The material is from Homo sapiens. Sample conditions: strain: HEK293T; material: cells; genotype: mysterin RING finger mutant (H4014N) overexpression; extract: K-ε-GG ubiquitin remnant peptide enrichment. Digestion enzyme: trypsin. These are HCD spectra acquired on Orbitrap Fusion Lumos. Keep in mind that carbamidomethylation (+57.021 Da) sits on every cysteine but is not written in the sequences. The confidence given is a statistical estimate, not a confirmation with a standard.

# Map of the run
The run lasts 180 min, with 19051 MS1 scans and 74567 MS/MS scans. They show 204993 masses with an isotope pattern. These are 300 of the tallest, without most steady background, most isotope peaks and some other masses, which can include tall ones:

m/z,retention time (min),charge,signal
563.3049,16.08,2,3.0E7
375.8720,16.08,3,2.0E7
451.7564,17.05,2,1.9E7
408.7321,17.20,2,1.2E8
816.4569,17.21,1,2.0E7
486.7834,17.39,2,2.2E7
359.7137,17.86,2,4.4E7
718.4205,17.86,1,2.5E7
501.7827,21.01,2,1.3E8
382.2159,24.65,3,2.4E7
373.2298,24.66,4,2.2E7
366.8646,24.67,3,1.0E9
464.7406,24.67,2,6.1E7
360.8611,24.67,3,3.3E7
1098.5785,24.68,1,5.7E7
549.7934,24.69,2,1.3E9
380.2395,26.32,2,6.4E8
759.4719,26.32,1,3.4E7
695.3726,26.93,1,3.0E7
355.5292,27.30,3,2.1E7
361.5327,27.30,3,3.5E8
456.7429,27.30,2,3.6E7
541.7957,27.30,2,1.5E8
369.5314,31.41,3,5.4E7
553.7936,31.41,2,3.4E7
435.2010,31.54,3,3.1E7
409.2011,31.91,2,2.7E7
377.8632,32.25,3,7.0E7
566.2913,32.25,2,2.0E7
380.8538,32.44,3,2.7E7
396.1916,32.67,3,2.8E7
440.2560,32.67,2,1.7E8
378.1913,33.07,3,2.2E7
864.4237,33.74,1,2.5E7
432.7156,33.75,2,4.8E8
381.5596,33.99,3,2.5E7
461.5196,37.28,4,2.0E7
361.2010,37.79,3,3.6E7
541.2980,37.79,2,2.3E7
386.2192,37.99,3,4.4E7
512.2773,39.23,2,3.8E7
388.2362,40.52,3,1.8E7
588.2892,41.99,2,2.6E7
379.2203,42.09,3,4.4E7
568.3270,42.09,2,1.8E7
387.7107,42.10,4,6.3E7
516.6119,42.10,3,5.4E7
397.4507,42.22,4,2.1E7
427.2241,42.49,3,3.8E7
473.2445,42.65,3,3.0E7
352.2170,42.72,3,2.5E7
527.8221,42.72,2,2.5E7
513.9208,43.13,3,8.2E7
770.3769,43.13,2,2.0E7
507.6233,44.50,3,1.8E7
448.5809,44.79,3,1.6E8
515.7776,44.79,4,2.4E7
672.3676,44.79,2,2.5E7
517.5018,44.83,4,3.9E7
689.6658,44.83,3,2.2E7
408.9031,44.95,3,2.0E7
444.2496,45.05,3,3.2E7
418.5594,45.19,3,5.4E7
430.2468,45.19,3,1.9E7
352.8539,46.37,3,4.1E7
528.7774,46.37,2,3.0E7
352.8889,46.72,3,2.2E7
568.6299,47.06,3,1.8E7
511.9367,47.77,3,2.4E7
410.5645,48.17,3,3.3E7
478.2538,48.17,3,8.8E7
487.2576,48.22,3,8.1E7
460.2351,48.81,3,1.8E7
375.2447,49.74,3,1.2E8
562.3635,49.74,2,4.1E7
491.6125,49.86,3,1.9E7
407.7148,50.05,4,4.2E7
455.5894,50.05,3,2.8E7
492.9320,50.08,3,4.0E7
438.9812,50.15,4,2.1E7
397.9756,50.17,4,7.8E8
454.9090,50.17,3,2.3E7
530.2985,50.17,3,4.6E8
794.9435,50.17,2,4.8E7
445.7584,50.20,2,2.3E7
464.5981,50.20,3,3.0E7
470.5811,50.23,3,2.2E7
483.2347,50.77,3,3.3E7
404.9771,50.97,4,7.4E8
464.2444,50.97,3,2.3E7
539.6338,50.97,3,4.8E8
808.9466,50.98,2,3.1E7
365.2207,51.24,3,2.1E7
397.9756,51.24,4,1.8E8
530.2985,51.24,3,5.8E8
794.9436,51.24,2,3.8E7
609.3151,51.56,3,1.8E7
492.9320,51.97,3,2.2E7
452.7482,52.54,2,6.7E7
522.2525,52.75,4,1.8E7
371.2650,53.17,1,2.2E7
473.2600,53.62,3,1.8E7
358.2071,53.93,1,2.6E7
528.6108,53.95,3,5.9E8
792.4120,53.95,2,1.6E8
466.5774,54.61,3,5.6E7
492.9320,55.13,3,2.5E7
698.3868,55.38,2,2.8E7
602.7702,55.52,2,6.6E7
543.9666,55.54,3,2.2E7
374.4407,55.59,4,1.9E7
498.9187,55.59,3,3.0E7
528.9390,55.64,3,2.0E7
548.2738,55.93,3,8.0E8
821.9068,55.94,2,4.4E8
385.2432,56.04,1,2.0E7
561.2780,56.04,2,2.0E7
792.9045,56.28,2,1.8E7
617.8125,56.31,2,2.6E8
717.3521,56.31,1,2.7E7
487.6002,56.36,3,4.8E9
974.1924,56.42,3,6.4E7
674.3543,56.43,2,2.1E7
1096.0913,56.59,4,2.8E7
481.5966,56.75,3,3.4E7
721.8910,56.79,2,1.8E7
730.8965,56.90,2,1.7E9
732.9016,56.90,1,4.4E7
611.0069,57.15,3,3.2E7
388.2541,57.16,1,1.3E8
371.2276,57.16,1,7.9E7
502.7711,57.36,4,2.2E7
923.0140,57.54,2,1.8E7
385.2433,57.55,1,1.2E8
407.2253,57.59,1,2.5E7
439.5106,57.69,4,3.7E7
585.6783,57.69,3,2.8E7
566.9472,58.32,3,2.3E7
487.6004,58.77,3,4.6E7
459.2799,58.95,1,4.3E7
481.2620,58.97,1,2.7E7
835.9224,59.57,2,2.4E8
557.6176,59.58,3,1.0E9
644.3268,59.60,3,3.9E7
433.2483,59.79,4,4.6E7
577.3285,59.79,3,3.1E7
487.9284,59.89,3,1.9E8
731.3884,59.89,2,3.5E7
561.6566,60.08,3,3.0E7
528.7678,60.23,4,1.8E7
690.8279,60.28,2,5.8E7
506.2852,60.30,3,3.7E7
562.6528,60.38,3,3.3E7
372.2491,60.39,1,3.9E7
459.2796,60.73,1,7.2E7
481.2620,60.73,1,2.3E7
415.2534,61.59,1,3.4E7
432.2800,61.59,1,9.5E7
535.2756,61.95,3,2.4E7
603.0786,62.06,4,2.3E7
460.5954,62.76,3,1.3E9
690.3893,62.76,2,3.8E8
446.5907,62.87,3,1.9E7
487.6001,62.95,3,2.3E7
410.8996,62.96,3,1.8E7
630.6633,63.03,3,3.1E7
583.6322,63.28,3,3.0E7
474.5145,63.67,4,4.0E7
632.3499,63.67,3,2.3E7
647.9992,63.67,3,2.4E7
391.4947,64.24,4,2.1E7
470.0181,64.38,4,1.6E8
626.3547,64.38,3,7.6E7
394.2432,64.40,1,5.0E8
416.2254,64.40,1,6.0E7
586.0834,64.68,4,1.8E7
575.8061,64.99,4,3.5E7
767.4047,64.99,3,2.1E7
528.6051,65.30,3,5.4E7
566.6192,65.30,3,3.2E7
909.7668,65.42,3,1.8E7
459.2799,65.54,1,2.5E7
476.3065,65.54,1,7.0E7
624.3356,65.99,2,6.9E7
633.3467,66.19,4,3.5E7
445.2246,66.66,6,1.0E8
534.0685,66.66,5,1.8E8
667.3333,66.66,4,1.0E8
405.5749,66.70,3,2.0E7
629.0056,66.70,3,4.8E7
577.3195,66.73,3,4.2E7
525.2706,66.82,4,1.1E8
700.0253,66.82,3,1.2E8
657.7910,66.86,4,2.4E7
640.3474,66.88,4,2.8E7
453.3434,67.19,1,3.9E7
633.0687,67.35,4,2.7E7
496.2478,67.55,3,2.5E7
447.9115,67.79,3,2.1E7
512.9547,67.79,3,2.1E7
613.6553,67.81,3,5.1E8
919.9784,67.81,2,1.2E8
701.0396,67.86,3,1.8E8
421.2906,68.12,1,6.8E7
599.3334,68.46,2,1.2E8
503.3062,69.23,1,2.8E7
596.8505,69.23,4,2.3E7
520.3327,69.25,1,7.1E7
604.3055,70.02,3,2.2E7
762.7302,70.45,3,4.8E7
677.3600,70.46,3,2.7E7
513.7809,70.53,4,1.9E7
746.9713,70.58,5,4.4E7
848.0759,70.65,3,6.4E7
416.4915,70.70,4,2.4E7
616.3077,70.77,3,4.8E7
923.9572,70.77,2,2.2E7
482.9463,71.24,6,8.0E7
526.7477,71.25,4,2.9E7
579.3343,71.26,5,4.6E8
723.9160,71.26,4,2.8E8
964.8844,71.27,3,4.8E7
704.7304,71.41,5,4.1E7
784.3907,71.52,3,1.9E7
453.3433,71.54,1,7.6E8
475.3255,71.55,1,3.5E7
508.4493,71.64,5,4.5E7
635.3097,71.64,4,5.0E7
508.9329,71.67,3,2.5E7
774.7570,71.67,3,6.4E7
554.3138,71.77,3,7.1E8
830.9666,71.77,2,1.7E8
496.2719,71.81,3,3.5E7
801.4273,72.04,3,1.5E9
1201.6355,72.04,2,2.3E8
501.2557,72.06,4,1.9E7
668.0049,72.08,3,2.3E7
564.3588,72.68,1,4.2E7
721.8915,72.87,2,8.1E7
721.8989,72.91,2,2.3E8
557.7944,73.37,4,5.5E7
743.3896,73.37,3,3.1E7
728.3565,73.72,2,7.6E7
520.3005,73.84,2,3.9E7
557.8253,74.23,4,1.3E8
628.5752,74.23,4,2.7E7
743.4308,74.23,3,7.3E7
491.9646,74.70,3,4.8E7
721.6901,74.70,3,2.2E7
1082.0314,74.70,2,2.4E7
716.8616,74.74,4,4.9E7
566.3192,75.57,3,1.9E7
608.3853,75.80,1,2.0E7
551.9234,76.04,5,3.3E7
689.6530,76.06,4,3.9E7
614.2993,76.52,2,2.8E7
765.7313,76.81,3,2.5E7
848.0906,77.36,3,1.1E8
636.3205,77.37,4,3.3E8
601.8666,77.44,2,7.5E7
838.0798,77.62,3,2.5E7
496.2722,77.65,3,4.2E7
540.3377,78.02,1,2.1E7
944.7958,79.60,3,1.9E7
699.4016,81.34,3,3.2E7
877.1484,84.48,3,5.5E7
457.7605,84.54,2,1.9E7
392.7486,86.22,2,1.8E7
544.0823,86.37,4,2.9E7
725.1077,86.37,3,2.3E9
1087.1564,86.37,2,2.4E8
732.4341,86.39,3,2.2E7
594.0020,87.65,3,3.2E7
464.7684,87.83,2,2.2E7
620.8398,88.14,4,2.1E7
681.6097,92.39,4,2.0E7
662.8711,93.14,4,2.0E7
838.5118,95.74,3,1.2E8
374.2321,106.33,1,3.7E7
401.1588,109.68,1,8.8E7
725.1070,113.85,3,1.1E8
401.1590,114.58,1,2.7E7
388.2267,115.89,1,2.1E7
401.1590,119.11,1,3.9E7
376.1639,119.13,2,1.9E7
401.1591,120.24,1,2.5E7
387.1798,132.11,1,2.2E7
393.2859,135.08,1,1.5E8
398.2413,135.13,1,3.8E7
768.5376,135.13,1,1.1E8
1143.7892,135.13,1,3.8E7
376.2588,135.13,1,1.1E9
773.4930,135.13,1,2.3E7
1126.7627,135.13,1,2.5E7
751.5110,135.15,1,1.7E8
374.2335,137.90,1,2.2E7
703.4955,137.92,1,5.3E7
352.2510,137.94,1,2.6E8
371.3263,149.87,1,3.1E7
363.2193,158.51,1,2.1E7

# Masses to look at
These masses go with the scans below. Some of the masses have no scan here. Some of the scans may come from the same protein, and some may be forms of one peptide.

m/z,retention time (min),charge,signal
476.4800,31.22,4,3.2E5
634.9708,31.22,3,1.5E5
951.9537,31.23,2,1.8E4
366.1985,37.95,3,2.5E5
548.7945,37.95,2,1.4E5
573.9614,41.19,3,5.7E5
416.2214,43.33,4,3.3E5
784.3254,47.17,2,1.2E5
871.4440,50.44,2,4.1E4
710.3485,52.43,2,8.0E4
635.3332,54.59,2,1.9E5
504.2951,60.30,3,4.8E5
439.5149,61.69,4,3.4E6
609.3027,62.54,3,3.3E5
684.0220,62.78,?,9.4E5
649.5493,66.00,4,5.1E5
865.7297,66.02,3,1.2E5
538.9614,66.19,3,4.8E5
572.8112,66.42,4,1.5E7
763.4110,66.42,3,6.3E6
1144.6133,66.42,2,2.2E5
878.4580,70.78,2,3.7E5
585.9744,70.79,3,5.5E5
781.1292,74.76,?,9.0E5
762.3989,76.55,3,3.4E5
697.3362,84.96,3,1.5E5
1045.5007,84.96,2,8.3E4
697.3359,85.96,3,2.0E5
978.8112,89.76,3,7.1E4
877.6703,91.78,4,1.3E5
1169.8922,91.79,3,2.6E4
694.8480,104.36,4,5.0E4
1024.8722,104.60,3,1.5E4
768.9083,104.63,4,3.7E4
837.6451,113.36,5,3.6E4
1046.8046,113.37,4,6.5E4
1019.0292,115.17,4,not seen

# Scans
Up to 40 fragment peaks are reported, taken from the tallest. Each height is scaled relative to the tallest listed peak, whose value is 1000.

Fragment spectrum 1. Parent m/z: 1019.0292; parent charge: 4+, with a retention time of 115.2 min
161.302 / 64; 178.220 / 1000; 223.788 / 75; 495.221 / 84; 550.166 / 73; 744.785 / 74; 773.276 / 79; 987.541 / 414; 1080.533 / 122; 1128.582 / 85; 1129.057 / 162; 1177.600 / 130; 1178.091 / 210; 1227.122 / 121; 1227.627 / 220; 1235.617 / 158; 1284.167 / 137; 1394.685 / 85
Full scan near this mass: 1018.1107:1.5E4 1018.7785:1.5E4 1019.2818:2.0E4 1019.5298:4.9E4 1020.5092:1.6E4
Ranking:
  GFKDQIYDIFQK(+114.04)LNSNTQVVLLSATM(+15.99)PSDVLEVTK via the M+1 peak, 0.50
From: Eukaryotic initiation factor 4A-I (EIF4A1, P60842), if the peptide is right
Peak assignments: {"987.54": "y9", "1080.53": "b9", "1128.58": "y29+++", "1177.60": "b19++", "1227.12": "b20++", "1227.63": "b20++ 13C", "1235.62": "y11"}

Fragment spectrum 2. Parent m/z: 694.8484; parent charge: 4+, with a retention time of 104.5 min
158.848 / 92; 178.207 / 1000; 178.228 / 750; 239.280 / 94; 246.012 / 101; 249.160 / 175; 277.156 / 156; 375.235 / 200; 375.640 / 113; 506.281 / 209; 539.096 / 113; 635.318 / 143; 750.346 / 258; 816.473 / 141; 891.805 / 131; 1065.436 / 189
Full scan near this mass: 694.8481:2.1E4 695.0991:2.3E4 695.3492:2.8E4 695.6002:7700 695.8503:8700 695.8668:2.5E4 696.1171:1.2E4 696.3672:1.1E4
Ranking:
  YLSPK(+114.04)YIK(+114.04)MFVLDEADEMLSR, 0.35
From: Eukaryotic initiation factor 4A-I (EIF4A1, P60842), if the peptide is right
Peak assignments: {"249.16": "a2", "277.16": "b2", "375.24": "y3", "506.28": "y4", "635.32": "y5", "750.35": "y6"}

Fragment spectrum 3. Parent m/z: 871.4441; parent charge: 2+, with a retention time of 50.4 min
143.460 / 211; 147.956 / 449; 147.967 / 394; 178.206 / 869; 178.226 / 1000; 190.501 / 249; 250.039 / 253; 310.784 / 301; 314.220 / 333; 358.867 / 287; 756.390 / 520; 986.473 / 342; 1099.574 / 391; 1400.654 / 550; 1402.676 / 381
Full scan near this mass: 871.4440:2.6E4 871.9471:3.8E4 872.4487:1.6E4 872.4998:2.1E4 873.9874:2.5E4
Ranking:
  K(+114.04)VDWLTEK(+114.04)MHAR, 0.40
From: Eukaryotic initiation factor 4A-I (EIF4A1, P60842) (or a close relative), if the peptide is right
Peak assignments: {"314.22": "a2", "756.39": "b5", "986.47": "y7", "1099.57": "y8", "1400.65": "y10"}

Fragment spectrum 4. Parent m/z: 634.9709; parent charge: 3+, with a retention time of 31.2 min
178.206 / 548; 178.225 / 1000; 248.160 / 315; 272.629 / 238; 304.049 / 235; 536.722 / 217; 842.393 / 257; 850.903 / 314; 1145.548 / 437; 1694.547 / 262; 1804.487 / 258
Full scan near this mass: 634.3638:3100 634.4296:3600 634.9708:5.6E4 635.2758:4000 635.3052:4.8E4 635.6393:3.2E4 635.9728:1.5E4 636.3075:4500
Ranking:
  AMQNNAKPEQK(+114.04)EGDTK, 0.60
From: Proteasomal ubiquitin receptor ADRM1 (ADRM1, Q16186), if the peptide is right
Peak assignments: {"248.16": "y2", "842.39": "y14-NH3++", "850.90": "y14++", "1145.55": "y9"}

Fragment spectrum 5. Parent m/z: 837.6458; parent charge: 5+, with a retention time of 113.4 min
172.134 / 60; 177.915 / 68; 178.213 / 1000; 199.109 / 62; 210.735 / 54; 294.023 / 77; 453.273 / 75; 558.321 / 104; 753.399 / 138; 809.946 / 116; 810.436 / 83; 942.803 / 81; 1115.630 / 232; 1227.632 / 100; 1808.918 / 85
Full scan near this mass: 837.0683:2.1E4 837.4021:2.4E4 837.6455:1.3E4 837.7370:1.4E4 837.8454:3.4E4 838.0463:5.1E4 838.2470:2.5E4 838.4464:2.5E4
Ranking:
  GFK(+114.04)DQIYDIFQKLNSNTQVVLLSATMPSDVLEVTKK, 0.35
  GFKDQIYDIFQK(+114.04)LNSNTQVVLLSATMPSDVLEVTKK, 0.20
The site of the modification is ambiguous.
From: Eukaryotic initiation factor 4A-I (EIF4A1, P60842), if the peptide is right
Peak assignments, taking the likeliest candidate: {"558.32": "y10++", "753.40": "y14++", "809.95": "y15++", "1115.63": "y10"}

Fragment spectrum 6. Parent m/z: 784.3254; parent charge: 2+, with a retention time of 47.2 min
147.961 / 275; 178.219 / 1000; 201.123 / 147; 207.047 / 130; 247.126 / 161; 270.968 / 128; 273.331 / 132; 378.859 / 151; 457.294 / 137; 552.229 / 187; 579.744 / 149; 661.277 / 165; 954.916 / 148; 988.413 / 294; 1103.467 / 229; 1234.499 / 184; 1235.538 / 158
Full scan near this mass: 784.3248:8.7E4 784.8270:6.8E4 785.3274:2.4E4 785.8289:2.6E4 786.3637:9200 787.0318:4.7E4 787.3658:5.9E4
Ranking:
  DKK(+114.04)DEEEDMSLD, 0.50
  DK(+114.04)KDEEEDMSLD, 0.40
The site of the modification is ambiguous.
From: Proteasomal ubiquitin receptor ADRM1 (ADRM1, Q16186)
Peak assignments, taking the likeliest candidate: {"247.13": "y2", "552.23": "b8++", "661.28": "b10++", "988.41": "b7", "1103.47": "b8", "1234.50": "b9"}

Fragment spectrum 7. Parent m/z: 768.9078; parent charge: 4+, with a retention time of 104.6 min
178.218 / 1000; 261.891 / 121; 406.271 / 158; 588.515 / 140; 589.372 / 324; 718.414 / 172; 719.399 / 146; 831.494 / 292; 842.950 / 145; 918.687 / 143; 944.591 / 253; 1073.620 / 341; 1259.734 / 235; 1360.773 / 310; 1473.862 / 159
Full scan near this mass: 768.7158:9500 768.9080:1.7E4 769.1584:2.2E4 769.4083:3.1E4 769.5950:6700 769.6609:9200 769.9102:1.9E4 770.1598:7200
Ranking:
  EAVVHGLNESEASYLITSVELLESK(+114.04)LK, 0.90
From: Long-chain-fatty-acid--CoA ligase 4 (ACSL4, O60488)
Peak assignments: {"589.37": "y4", "718.41": "y5", "831.49": "y6", "944.59": "y7", "1073.62": "y8", "1259.73": "y10", "1360.77": "y11", "1473.86": "y12"}

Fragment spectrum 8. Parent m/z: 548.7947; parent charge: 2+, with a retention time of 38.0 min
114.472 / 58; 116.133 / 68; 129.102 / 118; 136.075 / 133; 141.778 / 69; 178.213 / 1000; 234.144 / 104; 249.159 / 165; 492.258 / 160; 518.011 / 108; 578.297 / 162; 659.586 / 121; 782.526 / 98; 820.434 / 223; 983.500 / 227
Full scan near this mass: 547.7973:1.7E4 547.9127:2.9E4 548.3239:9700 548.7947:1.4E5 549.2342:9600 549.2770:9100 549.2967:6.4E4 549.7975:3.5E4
Ranking:
  IYK(+114.04)NVMSK, 0.99
From: Long-chain-fatty-acid--CoA ligase 4 (ACSL4, O60488)
Peak assignments: {"129.10": "y1-H2O", "136.08": "imm Y", "234.14": "y2", "249.16": "a2", "492.26": "y7++", "578.30": "y5", "820.43": "y6", "983.50": "y7"}

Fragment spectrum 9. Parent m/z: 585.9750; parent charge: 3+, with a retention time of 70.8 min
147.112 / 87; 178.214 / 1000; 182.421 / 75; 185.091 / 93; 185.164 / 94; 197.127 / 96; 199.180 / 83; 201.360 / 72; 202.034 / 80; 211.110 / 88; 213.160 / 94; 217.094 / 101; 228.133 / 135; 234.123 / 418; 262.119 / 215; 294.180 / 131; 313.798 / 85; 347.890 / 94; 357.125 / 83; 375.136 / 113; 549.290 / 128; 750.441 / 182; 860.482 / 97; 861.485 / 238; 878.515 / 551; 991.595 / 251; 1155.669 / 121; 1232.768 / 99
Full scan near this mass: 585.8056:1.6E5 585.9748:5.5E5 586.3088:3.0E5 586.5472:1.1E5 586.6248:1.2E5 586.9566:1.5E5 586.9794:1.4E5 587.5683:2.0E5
Ranking:
  VQEMNYIQK(+114.04)TLFK, 0.99
From: Long-chain-fatty-acid--CoA ligase 4 (ACSL4, O60488)
Peak assignments: {"147.11": "y1", "211.11": "b2-NH3", "228.13": "b2", "294.18": "y2", "750.44": "y5", "861.49": "y6-NH3", "878.52": "y6", "991.60": "y7"}

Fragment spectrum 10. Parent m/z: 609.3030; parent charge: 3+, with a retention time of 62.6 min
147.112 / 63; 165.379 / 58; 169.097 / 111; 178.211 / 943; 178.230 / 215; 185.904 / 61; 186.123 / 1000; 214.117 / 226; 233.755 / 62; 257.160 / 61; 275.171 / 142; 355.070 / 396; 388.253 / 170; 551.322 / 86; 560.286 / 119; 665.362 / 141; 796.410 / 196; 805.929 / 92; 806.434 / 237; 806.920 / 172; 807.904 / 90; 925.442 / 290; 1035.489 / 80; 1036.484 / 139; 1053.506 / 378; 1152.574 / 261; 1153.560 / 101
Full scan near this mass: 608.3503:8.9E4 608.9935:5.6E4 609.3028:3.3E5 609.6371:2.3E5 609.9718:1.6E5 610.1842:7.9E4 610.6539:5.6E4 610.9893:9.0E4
Ranking:
  NVMSK(+114.04)VQEMNYIQK, 0.99
From: Long-chain-fatty-acid--CoA ligase 4 (ACSL4, O60488)
Peak assignments: {"147.11": "y1", "186.12": "a2", "214.12": "b2", "257.16": "y2-H2O", "275.17": "y2", "388.25": "y3", "551.32": "y4", "560.29": "int. VMSK(+114.04)", "665.36": "y5", "796.41": "y6", "925.44": "y7", "1035.49": "y8-H2O", "1036.48": "y8-NH3", "1053.51": "y8", "1152.57": "y9"}

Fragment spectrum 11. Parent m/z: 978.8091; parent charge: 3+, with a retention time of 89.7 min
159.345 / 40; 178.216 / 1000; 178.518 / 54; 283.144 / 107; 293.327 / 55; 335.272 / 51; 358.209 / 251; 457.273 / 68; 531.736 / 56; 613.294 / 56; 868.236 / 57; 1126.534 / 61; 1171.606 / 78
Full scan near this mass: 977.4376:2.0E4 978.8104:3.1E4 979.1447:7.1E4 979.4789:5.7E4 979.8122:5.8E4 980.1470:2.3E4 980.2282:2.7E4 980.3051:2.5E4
Ranking:
  FYPWTIDNK(+114.04)YYSADINLCVVPNK, 0.60
From: Alpha- and gamma-adaptin-binding protein p34 (AAGAB, Q6PD74), if the peptide is right
Peak assignments: {"283.14": "a2", "358.21": "y3", "457.27": "y4", "613.29": "int. PWTID", "1171.61": "y10"}

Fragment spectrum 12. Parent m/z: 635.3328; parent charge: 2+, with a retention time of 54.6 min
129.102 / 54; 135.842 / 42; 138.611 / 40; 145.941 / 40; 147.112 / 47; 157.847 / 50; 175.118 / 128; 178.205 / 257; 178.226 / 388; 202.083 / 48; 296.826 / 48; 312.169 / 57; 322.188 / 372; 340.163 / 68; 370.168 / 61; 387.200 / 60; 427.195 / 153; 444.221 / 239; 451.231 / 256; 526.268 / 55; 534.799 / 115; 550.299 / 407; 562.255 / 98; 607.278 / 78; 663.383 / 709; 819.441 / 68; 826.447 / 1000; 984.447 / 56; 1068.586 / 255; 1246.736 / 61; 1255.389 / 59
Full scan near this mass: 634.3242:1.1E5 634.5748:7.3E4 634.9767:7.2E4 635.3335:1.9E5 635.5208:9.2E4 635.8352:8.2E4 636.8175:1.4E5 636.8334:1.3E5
Ranking:
  SNK(+114.04)YLVEFR, 0.99
From: Proteasomal ubiquitin receptor ADRM1 (ADRM1, Q16186)
Peak assignments: {"175.12": "y1", "202.08": "b2", "322.19": "y2", "427.20": "b3-NH3", "444.22": "b3", "451.23": "y3", "534.80": "y7++", "550.30": "y4", "607.28": "b4", "663.38": "y5", "819.44": "b6", "826.45": "y6", "1068.59": "y7"}

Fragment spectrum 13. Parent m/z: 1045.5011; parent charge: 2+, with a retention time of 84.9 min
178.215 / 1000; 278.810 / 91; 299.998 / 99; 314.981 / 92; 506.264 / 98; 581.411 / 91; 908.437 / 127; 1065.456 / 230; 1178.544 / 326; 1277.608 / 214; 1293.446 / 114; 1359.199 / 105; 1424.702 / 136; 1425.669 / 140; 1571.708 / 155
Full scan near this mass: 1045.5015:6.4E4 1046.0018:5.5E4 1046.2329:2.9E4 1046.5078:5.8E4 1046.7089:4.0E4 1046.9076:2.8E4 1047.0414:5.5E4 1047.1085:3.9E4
Ranking:
  YIK(+114.04)M(+15.99)FVLDEADEMLSR, 0.90
From: Eukaryotic initiation factor 4A-I (EIF4A1, P60842)
Peak assignments: {"1065.46": "y9", "1178.54": "y10", "1277.61": "y11", "1571.71": "y13"}

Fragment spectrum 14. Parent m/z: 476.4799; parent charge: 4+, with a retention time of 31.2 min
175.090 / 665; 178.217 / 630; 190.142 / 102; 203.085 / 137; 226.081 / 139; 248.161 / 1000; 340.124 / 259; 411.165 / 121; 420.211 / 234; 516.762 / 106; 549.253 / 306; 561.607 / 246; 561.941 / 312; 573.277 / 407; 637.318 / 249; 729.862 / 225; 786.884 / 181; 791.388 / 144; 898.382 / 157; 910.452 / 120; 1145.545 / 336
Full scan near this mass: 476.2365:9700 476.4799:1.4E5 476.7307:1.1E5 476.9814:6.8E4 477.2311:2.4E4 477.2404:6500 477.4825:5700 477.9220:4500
Ranking:
  AMQNNAKPEQK(+114.04)EGDTK, 0.99
From: Proteasomal ubiquitin receptor ADRM1 (ADRM1, Q16186)
Peak assignments: {"175.09": "a2", "203.09": "b2", "248.16": "y2", "420.21": "y4", "549.25": "y5", "573.28": "y9++", "637.32": "y10++", "729.86": "y12++", "786.88": "y13++", "791.39": "y6", "1145.55": "y9"}

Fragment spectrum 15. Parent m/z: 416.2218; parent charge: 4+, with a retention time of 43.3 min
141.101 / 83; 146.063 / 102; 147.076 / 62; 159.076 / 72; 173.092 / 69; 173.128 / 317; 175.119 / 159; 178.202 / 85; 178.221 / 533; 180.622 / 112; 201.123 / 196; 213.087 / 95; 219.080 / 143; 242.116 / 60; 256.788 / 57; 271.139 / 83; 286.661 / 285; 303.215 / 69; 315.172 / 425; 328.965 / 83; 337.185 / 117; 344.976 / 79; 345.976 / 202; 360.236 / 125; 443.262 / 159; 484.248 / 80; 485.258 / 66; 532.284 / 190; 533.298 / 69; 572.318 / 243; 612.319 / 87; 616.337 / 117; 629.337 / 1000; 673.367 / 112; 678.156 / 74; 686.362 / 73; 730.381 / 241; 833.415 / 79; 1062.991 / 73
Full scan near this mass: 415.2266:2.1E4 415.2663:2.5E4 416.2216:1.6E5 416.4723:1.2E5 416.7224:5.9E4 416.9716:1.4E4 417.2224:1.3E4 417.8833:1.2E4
Ranking:
  MSLK(+114.04)GTTVTPDK(+114.04)R, 0.80
From: Proteasomal ubiquitin receptor ADRM1 (ADRM1, Q16186), if the peptide is right
Peak assignments: {"175.12": "y1", "219.08": "b2", "315.17": "y4++", "443.26": "int. SLK(+114.04)", "532.28": "y3", "629.34": "y4", "730.38": "y5", "833.42": "b7"}

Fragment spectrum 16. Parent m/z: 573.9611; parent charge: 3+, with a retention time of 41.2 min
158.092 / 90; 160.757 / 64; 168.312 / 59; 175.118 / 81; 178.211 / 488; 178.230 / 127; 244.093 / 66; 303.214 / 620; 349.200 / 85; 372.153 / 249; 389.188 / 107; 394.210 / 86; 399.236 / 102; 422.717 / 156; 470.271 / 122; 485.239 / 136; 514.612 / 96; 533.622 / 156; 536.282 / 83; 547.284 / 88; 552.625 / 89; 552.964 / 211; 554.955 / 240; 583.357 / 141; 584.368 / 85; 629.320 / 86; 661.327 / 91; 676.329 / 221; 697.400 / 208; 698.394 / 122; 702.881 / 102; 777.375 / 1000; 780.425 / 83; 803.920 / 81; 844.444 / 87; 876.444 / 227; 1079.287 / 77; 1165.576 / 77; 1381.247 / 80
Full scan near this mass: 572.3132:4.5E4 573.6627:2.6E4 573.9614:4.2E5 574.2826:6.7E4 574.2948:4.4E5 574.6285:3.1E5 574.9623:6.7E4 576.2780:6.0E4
Ranking:
  K(+114.04)GVAINM(+15.99)VTEEDKR, 0.99
From: Eukaryotic initiation factor 4A-I (EIF4A1, P60842)
Peak assignments: {"158.09": "y1-NH3", "175.12": "y1", "303.21": "y2", "349.20": "b6++", "389.19": "y6++", "399.24": "b3", "422.72": "b7++", "470.27": "b4", "547.28": "y4", "552.63": "precursor-CH4SO+++", "583.36": "b5", "661.33": "y11++", "676.33": "y5", "697.40": "b6", "777.38": "y6", "844.44": "b7", "876.44": "y7"}

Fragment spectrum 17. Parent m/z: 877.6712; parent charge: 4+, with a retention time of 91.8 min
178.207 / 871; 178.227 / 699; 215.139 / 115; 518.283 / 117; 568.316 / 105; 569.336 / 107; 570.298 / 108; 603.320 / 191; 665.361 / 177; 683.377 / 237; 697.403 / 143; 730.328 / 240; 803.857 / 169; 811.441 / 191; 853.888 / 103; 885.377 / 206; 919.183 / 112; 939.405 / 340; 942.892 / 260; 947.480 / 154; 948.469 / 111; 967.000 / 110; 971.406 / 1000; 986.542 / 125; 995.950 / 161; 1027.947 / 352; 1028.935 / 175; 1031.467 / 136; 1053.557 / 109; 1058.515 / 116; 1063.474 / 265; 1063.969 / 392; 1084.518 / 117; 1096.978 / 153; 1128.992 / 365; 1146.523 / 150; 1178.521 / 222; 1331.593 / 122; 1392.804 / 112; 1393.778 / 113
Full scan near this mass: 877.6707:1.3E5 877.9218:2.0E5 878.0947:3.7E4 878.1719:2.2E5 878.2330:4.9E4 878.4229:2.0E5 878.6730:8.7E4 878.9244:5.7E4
Ranking:
  ELAQQIQK(+114.04)VVMALGDYM(+15.99)GASCHACIGGTNVR, 0.99
From: Eukaryotic initiation factor 4A-I (EIF4A1, P60842)
Peak assignments: {"215.14": "a2", "518.28": "b8-H2O++", "568.32": "b9-NH3++", "570.30": "b5", "603.32": "y6", "665.36": "b6-H2O", "683.38": "b6", "730.33": "y14++", "803.86": "y15++", "811.44": "b7", "885.38": "y16++", "939.41": "y18-CH4SO++", "942.89": "y17++", "947.48": "y9", "971.41": "y18++", "995.95": "y19-CH4SO++", "1027.95": "y19++", "1031.47": "y20-CH4SO++", "1053.56": "b8", "1063.47": "y20++", "1063.97": "y20++ 13C", "1084.52": "y10", "1128.99": "y21++", "1146.52": "y22-CH4SO++", "1178.52": "y22++", "1331.59": "y12"}

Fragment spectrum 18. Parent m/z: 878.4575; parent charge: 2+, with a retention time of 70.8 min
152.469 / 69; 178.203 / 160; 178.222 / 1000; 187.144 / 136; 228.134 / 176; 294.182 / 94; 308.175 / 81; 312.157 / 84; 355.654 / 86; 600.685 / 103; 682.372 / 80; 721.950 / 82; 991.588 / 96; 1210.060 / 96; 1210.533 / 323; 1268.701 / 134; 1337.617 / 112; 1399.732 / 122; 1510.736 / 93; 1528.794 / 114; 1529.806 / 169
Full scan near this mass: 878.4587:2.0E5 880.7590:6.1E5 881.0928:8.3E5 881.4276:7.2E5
Same neutral mass as scan 9, in a different charge state and at about the same time. The peaks in common include scan 9's b2, y2 and y7.
Ranking:
  VQEMNYIQK(+114.04)TLFK, 0.90
From: Long-chain-fatty-acid--CoA ligase 4 (ACSL4, O60488)
Peak assignments: {"228.13": "b2", "294.18": "y2", "991.59": "y7", "1268.70": "y9", "1399.73": "y10", "1528.79": "y11", "1529.81": "y11 13C"}

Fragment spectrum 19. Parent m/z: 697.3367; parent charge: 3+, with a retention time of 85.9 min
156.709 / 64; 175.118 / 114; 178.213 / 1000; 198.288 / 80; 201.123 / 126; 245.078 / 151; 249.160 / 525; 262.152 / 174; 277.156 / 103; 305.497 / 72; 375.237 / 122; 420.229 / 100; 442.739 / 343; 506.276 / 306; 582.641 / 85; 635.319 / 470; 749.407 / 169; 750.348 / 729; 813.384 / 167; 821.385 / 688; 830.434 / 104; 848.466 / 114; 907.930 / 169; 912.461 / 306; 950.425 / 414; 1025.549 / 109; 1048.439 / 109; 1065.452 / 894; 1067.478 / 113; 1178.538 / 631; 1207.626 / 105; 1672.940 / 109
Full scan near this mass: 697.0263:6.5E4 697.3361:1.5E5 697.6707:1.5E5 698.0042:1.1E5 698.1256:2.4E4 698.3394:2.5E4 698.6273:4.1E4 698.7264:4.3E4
Ranking:
  YIK(+114.04)M(+15.99)FVLDEADEMLSR, 0.99
From: Eukaryotic initiation factor 4A-I (EIF4A1, P60842)
Peak assignments: {"175.12": "y1", "201.12": "int. LS", "245.08": "int. DE", "249.16": "a2", "262.15": "y2", "277.16": "b2", "375.24": "y3", "506.28": "y4", "635.32": "y5", "750.35": "y6", "821.39": "y7", "848.47": "b6-CH4SO", "912.46": "b6", "950.43": "y8", "1025.55": "b7", "1065.45": "y9", "1178.54": "y10"}

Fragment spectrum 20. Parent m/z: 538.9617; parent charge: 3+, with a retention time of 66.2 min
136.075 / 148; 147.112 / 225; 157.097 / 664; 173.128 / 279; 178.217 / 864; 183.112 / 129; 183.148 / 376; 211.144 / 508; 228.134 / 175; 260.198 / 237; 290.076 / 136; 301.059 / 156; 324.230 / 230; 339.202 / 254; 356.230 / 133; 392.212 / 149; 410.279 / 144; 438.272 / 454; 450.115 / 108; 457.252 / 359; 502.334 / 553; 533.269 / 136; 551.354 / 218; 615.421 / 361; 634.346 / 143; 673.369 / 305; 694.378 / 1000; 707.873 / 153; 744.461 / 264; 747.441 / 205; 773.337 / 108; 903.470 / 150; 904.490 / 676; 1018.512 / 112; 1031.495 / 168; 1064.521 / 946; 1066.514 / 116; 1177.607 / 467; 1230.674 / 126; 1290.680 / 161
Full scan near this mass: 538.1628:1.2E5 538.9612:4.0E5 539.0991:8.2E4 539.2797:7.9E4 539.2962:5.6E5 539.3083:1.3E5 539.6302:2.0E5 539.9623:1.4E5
Ranking:
  VGAPLICCEIK(+114.04)LK, 0.99
From: Long-chain-fatty-acid--CoA ligase 4 (ACSL4, O60488)
Peak assignments: {"147.11": "y1", "157.10": "b2", "183.15": "int. PL-CO", "211.14": "int. PL", "228.13": "b3", "260.20": "y2", "324.23": "int. PLI", "339.20": "int. GAPL", "356.23": "int. IK(+114.04)", "438.27": "b5", "502.33": "y3", "551.35": "b6", "615.42": "y4", "694.38": "y10++", "744.46": "y5", "904.49": "y6", "1064.52": "y7", "1177.61": "y8", "1290.68": "y9"}

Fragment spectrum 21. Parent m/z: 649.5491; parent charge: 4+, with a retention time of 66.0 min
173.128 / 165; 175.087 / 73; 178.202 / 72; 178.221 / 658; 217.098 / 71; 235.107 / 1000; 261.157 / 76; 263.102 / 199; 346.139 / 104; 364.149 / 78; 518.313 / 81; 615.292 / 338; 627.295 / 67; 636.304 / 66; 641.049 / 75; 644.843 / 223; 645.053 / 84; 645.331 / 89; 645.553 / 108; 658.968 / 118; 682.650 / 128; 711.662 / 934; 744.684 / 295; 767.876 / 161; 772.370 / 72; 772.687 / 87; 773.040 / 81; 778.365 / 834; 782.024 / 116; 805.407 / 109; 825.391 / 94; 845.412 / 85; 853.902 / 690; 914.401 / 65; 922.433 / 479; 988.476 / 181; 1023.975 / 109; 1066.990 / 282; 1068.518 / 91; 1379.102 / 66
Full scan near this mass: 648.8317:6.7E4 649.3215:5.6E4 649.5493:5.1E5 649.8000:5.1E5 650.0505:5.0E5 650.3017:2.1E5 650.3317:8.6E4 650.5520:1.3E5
Ranking:
  DFTVSAMHGDMDQK(+114.04)ERDVIMR, 0.99
From: Eukaryotic initiation factor 4A-I (EIF4A1, P60842)
Peak assignments: {"235.11": "a2", "263.10": "b2", "346.14": "b3-H2O", "364.15": "b3", "518.31": "y4", "615.29": "y14+++", "644.84": "y9++", "645.05": "precursor-H2O++++", "658.97": "y15+++", "682.65": "y16+++", "711.66": "y17+++", "744.68": "y18+++", "767.88": "y11++", "778.37": "y19+++", "825.39": "y12++", "853.90": "y13++", "922.43": "y14++", "1066.99": "y17++"}

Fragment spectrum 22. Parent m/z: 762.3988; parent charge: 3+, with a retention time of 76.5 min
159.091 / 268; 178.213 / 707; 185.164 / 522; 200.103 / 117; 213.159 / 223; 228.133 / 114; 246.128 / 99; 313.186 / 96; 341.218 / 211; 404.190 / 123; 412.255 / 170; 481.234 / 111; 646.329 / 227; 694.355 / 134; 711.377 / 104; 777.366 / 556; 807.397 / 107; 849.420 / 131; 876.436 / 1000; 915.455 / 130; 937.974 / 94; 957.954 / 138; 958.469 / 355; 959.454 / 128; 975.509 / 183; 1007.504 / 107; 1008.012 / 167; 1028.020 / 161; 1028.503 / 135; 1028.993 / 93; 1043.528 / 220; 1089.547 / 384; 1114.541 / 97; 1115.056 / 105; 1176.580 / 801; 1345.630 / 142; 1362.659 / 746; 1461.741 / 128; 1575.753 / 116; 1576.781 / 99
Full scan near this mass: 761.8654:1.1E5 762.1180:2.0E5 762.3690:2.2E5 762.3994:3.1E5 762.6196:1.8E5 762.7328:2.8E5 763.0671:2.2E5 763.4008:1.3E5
Ranking:
  IVQALNANVWSNVVMK(+114.04)NDR, 0.99
From: Alpha- and gamma-adaptin-binding protein p34 (AAGAB, Q6PD74)
Peak assignments: {"159.09": "imm W", "185.16": "a2", "200.10": "int. QA", "213.16": "b2", "228.13": "int. VQ", "313.19": "int. QAL", "341.22": "b3", "404.19": "y3", "412.26": "b4", "646.33": "y4", "777.37": "y5", "876.44": "y6", "958.47": "y7-NH3", "975.51": "y7", "1028.02": "y17-H2O++", "1028.50": "y17-NH3++", "1089.55": "y8", "1176.58": "y9", "1345.63": "y10-NH3", "1362.66": "y10", "1461.74": "y11", "1575.75": "y12"}

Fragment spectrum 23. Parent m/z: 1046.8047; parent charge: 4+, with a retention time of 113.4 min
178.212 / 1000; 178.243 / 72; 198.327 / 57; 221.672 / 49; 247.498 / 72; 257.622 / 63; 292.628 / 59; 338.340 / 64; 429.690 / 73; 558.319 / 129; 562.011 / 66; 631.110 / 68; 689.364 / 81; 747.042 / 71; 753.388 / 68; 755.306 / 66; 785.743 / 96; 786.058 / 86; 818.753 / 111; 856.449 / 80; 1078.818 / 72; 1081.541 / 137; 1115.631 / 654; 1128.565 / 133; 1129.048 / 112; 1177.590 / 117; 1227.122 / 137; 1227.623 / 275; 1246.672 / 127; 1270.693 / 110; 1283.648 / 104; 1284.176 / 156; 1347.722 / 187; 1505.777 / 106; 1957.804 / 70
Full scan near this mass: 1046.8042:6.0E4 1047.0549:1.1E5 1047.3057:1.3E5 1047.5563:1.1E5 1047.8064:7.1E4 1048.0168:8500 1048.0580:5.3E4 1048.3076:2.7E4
Ranking:
  GFKDQIYDIFQK(+114.04)LNSNTQVVLLSATMPSDVLEVTKK, 0.80
  GFK(+114.04)DQIYDIFQKLNSNTQVVLLSATMPSDVLEVTKK, 0.10
The site of the modification is ambiguous.
From: Eukaryotic initiation factor 4A-I (EIF4A1, P60842)
Peak assignments, taking the likeliest candidate: {"558.32": "y10++", "689.36": "b6", "753.39": "y14++", "1115.63": "y10", "1177.59": "b19++", "1227.12": "b20++", "1227.62": "b10", "1246.67": "y11", "1283.65": "b21++", "1347.72": "y12", "1505.78": "y14"}

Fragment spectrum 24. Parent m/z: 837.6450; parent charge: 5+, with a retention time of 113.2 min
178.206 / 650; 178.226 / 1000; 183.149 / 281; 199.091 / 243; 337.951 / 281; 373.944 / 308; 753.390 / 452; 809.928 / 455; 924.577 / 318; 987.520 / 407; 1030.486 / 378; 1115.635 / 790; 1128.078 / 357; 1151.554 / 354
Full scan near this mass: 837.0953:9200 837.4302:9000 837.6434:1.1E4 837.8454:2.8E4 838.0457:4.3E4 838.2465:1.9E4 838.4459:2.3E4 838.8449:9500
Ranking:
  GFK(+114.04)DQIYDIFQKLNSNTQVVLLSATMPSDVLEVTKK, 0.55
From: Eukaryotic initiation factor 4A-I (EIF4A1, P60842), if the peptide is right
Peak assignments: {"753.39": "y14++", "809.93": "y15++", "1115.64": "y10", "1128.08": "b18++"}

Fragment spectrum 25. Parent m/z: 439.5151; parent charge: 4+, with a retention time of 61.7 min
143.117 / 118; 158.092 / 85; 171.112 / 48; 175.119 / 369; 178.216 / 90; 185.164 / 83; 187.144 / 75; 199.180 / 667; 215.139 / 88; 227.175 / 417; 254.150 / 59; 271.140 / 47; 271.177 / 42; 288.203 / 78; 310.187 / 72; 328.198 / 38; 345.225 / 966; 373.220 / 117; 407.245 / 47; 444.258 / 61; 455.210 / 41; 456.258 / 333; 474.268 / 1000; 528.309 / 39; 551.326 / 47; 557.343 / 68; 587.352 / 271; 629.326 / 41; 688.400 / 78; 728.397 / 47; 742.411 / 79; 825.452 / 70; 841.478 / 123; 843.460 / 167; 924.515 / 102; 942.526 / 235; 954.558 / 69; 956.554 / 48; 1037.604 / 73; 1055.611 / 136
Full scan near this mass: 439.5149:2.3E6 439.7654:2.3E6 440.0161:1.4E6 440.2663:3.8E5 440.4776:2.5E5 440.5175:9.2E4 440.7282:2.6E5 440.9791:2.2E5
Ranking:
  ILVKK(+114.04)EELTLEGIR, 0.50
  ILVK(+114.04)KEELTLEGIR, 0.50
The site of the modification is ambiguous.
From: Eukaryotic initiation factor 4A-I (EIF4A1, P60842)
Peak assignments, taking the likeliest candidate: {"143.12": "int. GI-CO", "158.09": "y1-NH3", "171.11": "int. GI", "175.12": "y1", "187.14": "int. LT-CO", "199.18": "a2", "215.14": "int. LT", "227.18": "b2", "271.18": "y2-NH3", "288.20": "y2", "328.20": "y3-NH3", "345.23": "y3", "456.26": "y4-H2O", "474.27": "y4", "587.35": "y5", "629.33": "int. KK(+114.04)EE", "688.40": "y6", "954.56": "b7"}

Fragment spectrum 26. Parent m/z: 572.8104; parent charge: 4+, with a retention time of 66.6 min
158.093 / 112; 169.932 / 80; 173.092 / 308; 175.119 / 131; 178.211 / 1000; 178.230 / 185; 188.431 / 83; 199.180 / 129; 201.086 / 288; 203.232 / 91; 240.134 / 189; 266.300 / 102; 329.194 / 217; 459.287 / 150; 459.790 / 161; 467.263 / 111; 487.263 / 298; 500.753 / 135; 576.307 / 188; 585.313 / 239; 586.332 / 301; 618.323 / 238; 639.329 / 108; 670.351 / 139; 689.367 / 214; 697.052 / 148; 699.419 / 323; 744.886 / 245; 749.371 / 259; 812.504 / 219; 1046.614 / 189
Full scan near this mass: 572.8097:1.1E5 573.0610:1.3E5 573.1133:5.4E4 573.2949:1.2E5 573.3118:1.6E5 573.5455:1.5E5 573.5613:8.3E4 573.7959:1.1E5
Ranking:
  AEVQK(+114.04)LQMEAPHIIVGTPGR, 0.99
From: Eukaryotic initiation factor 4A-I (EIF4A1, P60842)
Peak assignments: {"158.09": "y1-NH3", "173.09": "a2", "175.12": "y1", "201.09": "b2", "329.19": "y3", "487.26": "y5", "586.33": "y6", "670.35": "b5", "689.37": "y13++", "699.42": "y7", "744.89": "y14-NH3++", "812.50": "y8", "1046.61": "y10"}

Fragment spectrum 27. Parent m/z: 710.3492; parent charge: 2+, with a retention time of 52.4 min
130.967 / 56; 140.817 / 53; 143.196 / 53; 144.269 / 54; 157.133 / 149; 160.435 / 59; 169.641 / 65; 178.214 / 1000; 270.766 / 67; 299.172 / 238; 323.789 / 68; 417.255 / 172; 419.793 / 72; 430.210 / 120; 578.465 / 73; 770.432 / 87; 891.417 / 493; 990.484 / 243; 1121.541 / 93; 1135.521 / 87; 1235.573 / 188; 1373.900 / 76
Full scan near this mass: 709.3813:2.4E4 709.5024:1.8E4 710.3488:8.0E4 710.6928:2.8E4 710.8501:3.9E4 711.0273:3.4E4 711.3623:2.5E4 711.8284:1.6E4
Ranking:
  AINMVTEEDK(+114.04)R, 0.99
From: Eukaryotic initiation factor 4A-I (EIF4A1, P60842)
Peak assignments: {"157.13": "a2", "299.17": "b3", "417.26": "y2", "430.21": "b4", "891.42": "y6", "990.48": "y7", "1121.54": "y8", "1235.57": "y9"}

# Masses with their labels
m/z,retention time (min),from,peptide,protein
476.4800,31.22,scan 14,AMQNNAKPEQK(+114.04)EGDTK,ADRM1
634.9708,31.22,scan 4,AMQNNAKPEQK(+114.04)EGDTK (uncertain),"ADRM1, if the peptide is right"
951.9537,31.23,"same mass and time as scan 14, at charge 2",AMQNNAKPEQK(+114.04)EGDTK,ADRM1
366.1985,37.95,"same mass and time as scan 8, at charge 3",IYK(+114.04)NVMSK,ACSL4
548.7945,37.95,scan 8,IYK(+114.04)NVMSK,ACSL4
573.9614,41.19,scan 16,K(+114.04)GVAINM(+15.99)VTEEDKR,EIF4A1
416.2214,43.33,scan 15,MSLK(+114.04)GTTVTPDK(+114.04)R (uncertain),"ADRM1, if the peptide is right"
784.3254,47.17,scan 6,DKK(+114.04)DEEEDMSLD (site uncertain),ADRM1
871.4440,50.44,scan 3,K(+114.04)VDWLTEK(+114.04)MHAR (only a guess),"EIF4A1 (or a close relative), if the peptide is right"
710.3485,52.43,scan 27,AINMVTEEDK(+114.04)R,EIF4A1
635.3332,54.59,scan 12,SNK(+114.04)YLVEFR,ADRM1
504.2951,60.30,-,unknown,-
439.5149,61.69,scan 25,ILVKK(+114.04)EELTLEGIR (site uncertain),EIF4A1
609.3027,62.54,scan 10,NVMSK(+114.04)VQEMNYIQK,ACSL4
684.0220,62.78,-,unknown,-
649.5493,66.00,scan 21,DFTVSAMHGDMDQK(+114.04)ERDVIMR,EIF4A1
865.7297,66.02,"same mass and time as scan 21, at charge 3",DFTVSAMHGDMDQK(+114.04)ERDVIMR,EIF4A1
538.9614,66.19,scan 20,VGAPLICCEIK(+114.04)LK,ACSL4
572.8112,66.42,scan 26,AEVQK(+114.04)LQMEAPHIIVGTPGR,EIF4A1
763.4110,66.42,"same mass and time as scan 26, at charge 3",AEVQK(+114.04)LQMEAPHIIVGTPGR,EIF4A1
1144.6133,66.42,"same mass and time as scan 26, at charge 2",AEVQK(+114.04)LQMEAPHIIVGTPGR,EIF4A1
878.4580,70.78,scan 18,VQEMNYIQK(+114.04)TLFK,ACSL4
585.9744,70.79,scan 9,VQEMNYIQK(+114.04)TLFK,ACSL4
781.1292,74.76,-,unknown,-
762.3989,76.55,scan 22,IVQALNANVWSNVVMK(+114.04)NDR,AAGAB
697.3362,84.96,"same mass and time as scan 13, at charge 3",YIK(+114.04)M(+15.99)FVLDEADEMLSR,EIF4A1
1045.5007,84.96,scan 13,YIK(+114.04)M(+15.99)FVLDEADEMLSR,EIF4A1
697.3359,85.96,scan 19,YIK(+114.04)M(+15.99)FVLDEADEMLSR,EIF4A1
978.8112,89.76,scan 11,FYPWTIDNK(+114.04)YYSADINLCVVPNK (uncertain),"AAGAB, if the peptide is right"
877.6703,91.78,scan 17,ELAQQIQK(+114.04)VVMALGDYM(+15.99)GASCHACIGGTNVR,EIF4A1
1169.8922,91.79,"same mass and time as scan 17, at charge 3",ELAQQIQK(+114.04)VVMALGDYM(+15.99)GASCHACIGGTNVR,EIF4A1
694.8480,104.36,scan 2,YLSPK(+114.04)YIK(+114.04)MFVLDEADEMLSR (only a guess),"EIF4A1, if the peptide is right"
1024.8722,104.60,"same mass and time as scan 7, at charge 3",EAVVHGLNESEASYLITSVELLESK(+114.04)LK,ACSL4
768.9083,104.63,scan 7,EAVVHGLNESEASYLITSVELLESK(+114.04)LK,ACSL4
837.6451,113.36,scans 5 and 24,GFK(+114.04)DQIYDIFQKLNSNTQVVLLSATMPSDVLEVTKK (uncertain),"EIF4A1, if the peptide is right"
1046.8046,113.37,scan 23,GFKDQIYDIFQK(+114.04)LNSNTQVVLLSATMPSDVLEVTKK (site uncertain),EIF4A1
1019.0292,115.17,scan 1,GFKDQIYDIFQK(+114.04)LNSNTQVVLLSATM(+15.99)PSDVLEVTK via the M+1 peak (uncertain),"EIF4A1, if the peptide is right"

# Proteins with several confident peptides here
- Scans 6, 12 and 14: 3 peptides of Proteasomal ubiquitin receptor ADRM1 (ADRM1, Q16186). These scans cover residues 19-27 and 380-407 of its 407 residues. Scans 4 and 15 may belong here too.
- Scans 7, 8, 9, 10, 18 and 20: 5 peptides of Long-chain-fatty-acid--CoA ligase 4 (ACSL4, O60488). These scans cover residues 187-213, 381-401 and 488-500 of its 711 residues.
- Scans 13, 16, 17, 19, 21, 23, 25, 26 and 27: 8 peptides of Eukaryotic initiation factor 4A-I (EIF4A1, P60842). These scans cover residues 111-161, 175-226, 234-247, 296-316 and 369-382 of its 406 residues. Scans 1, 2, 3, 5 and 24 may belong here too.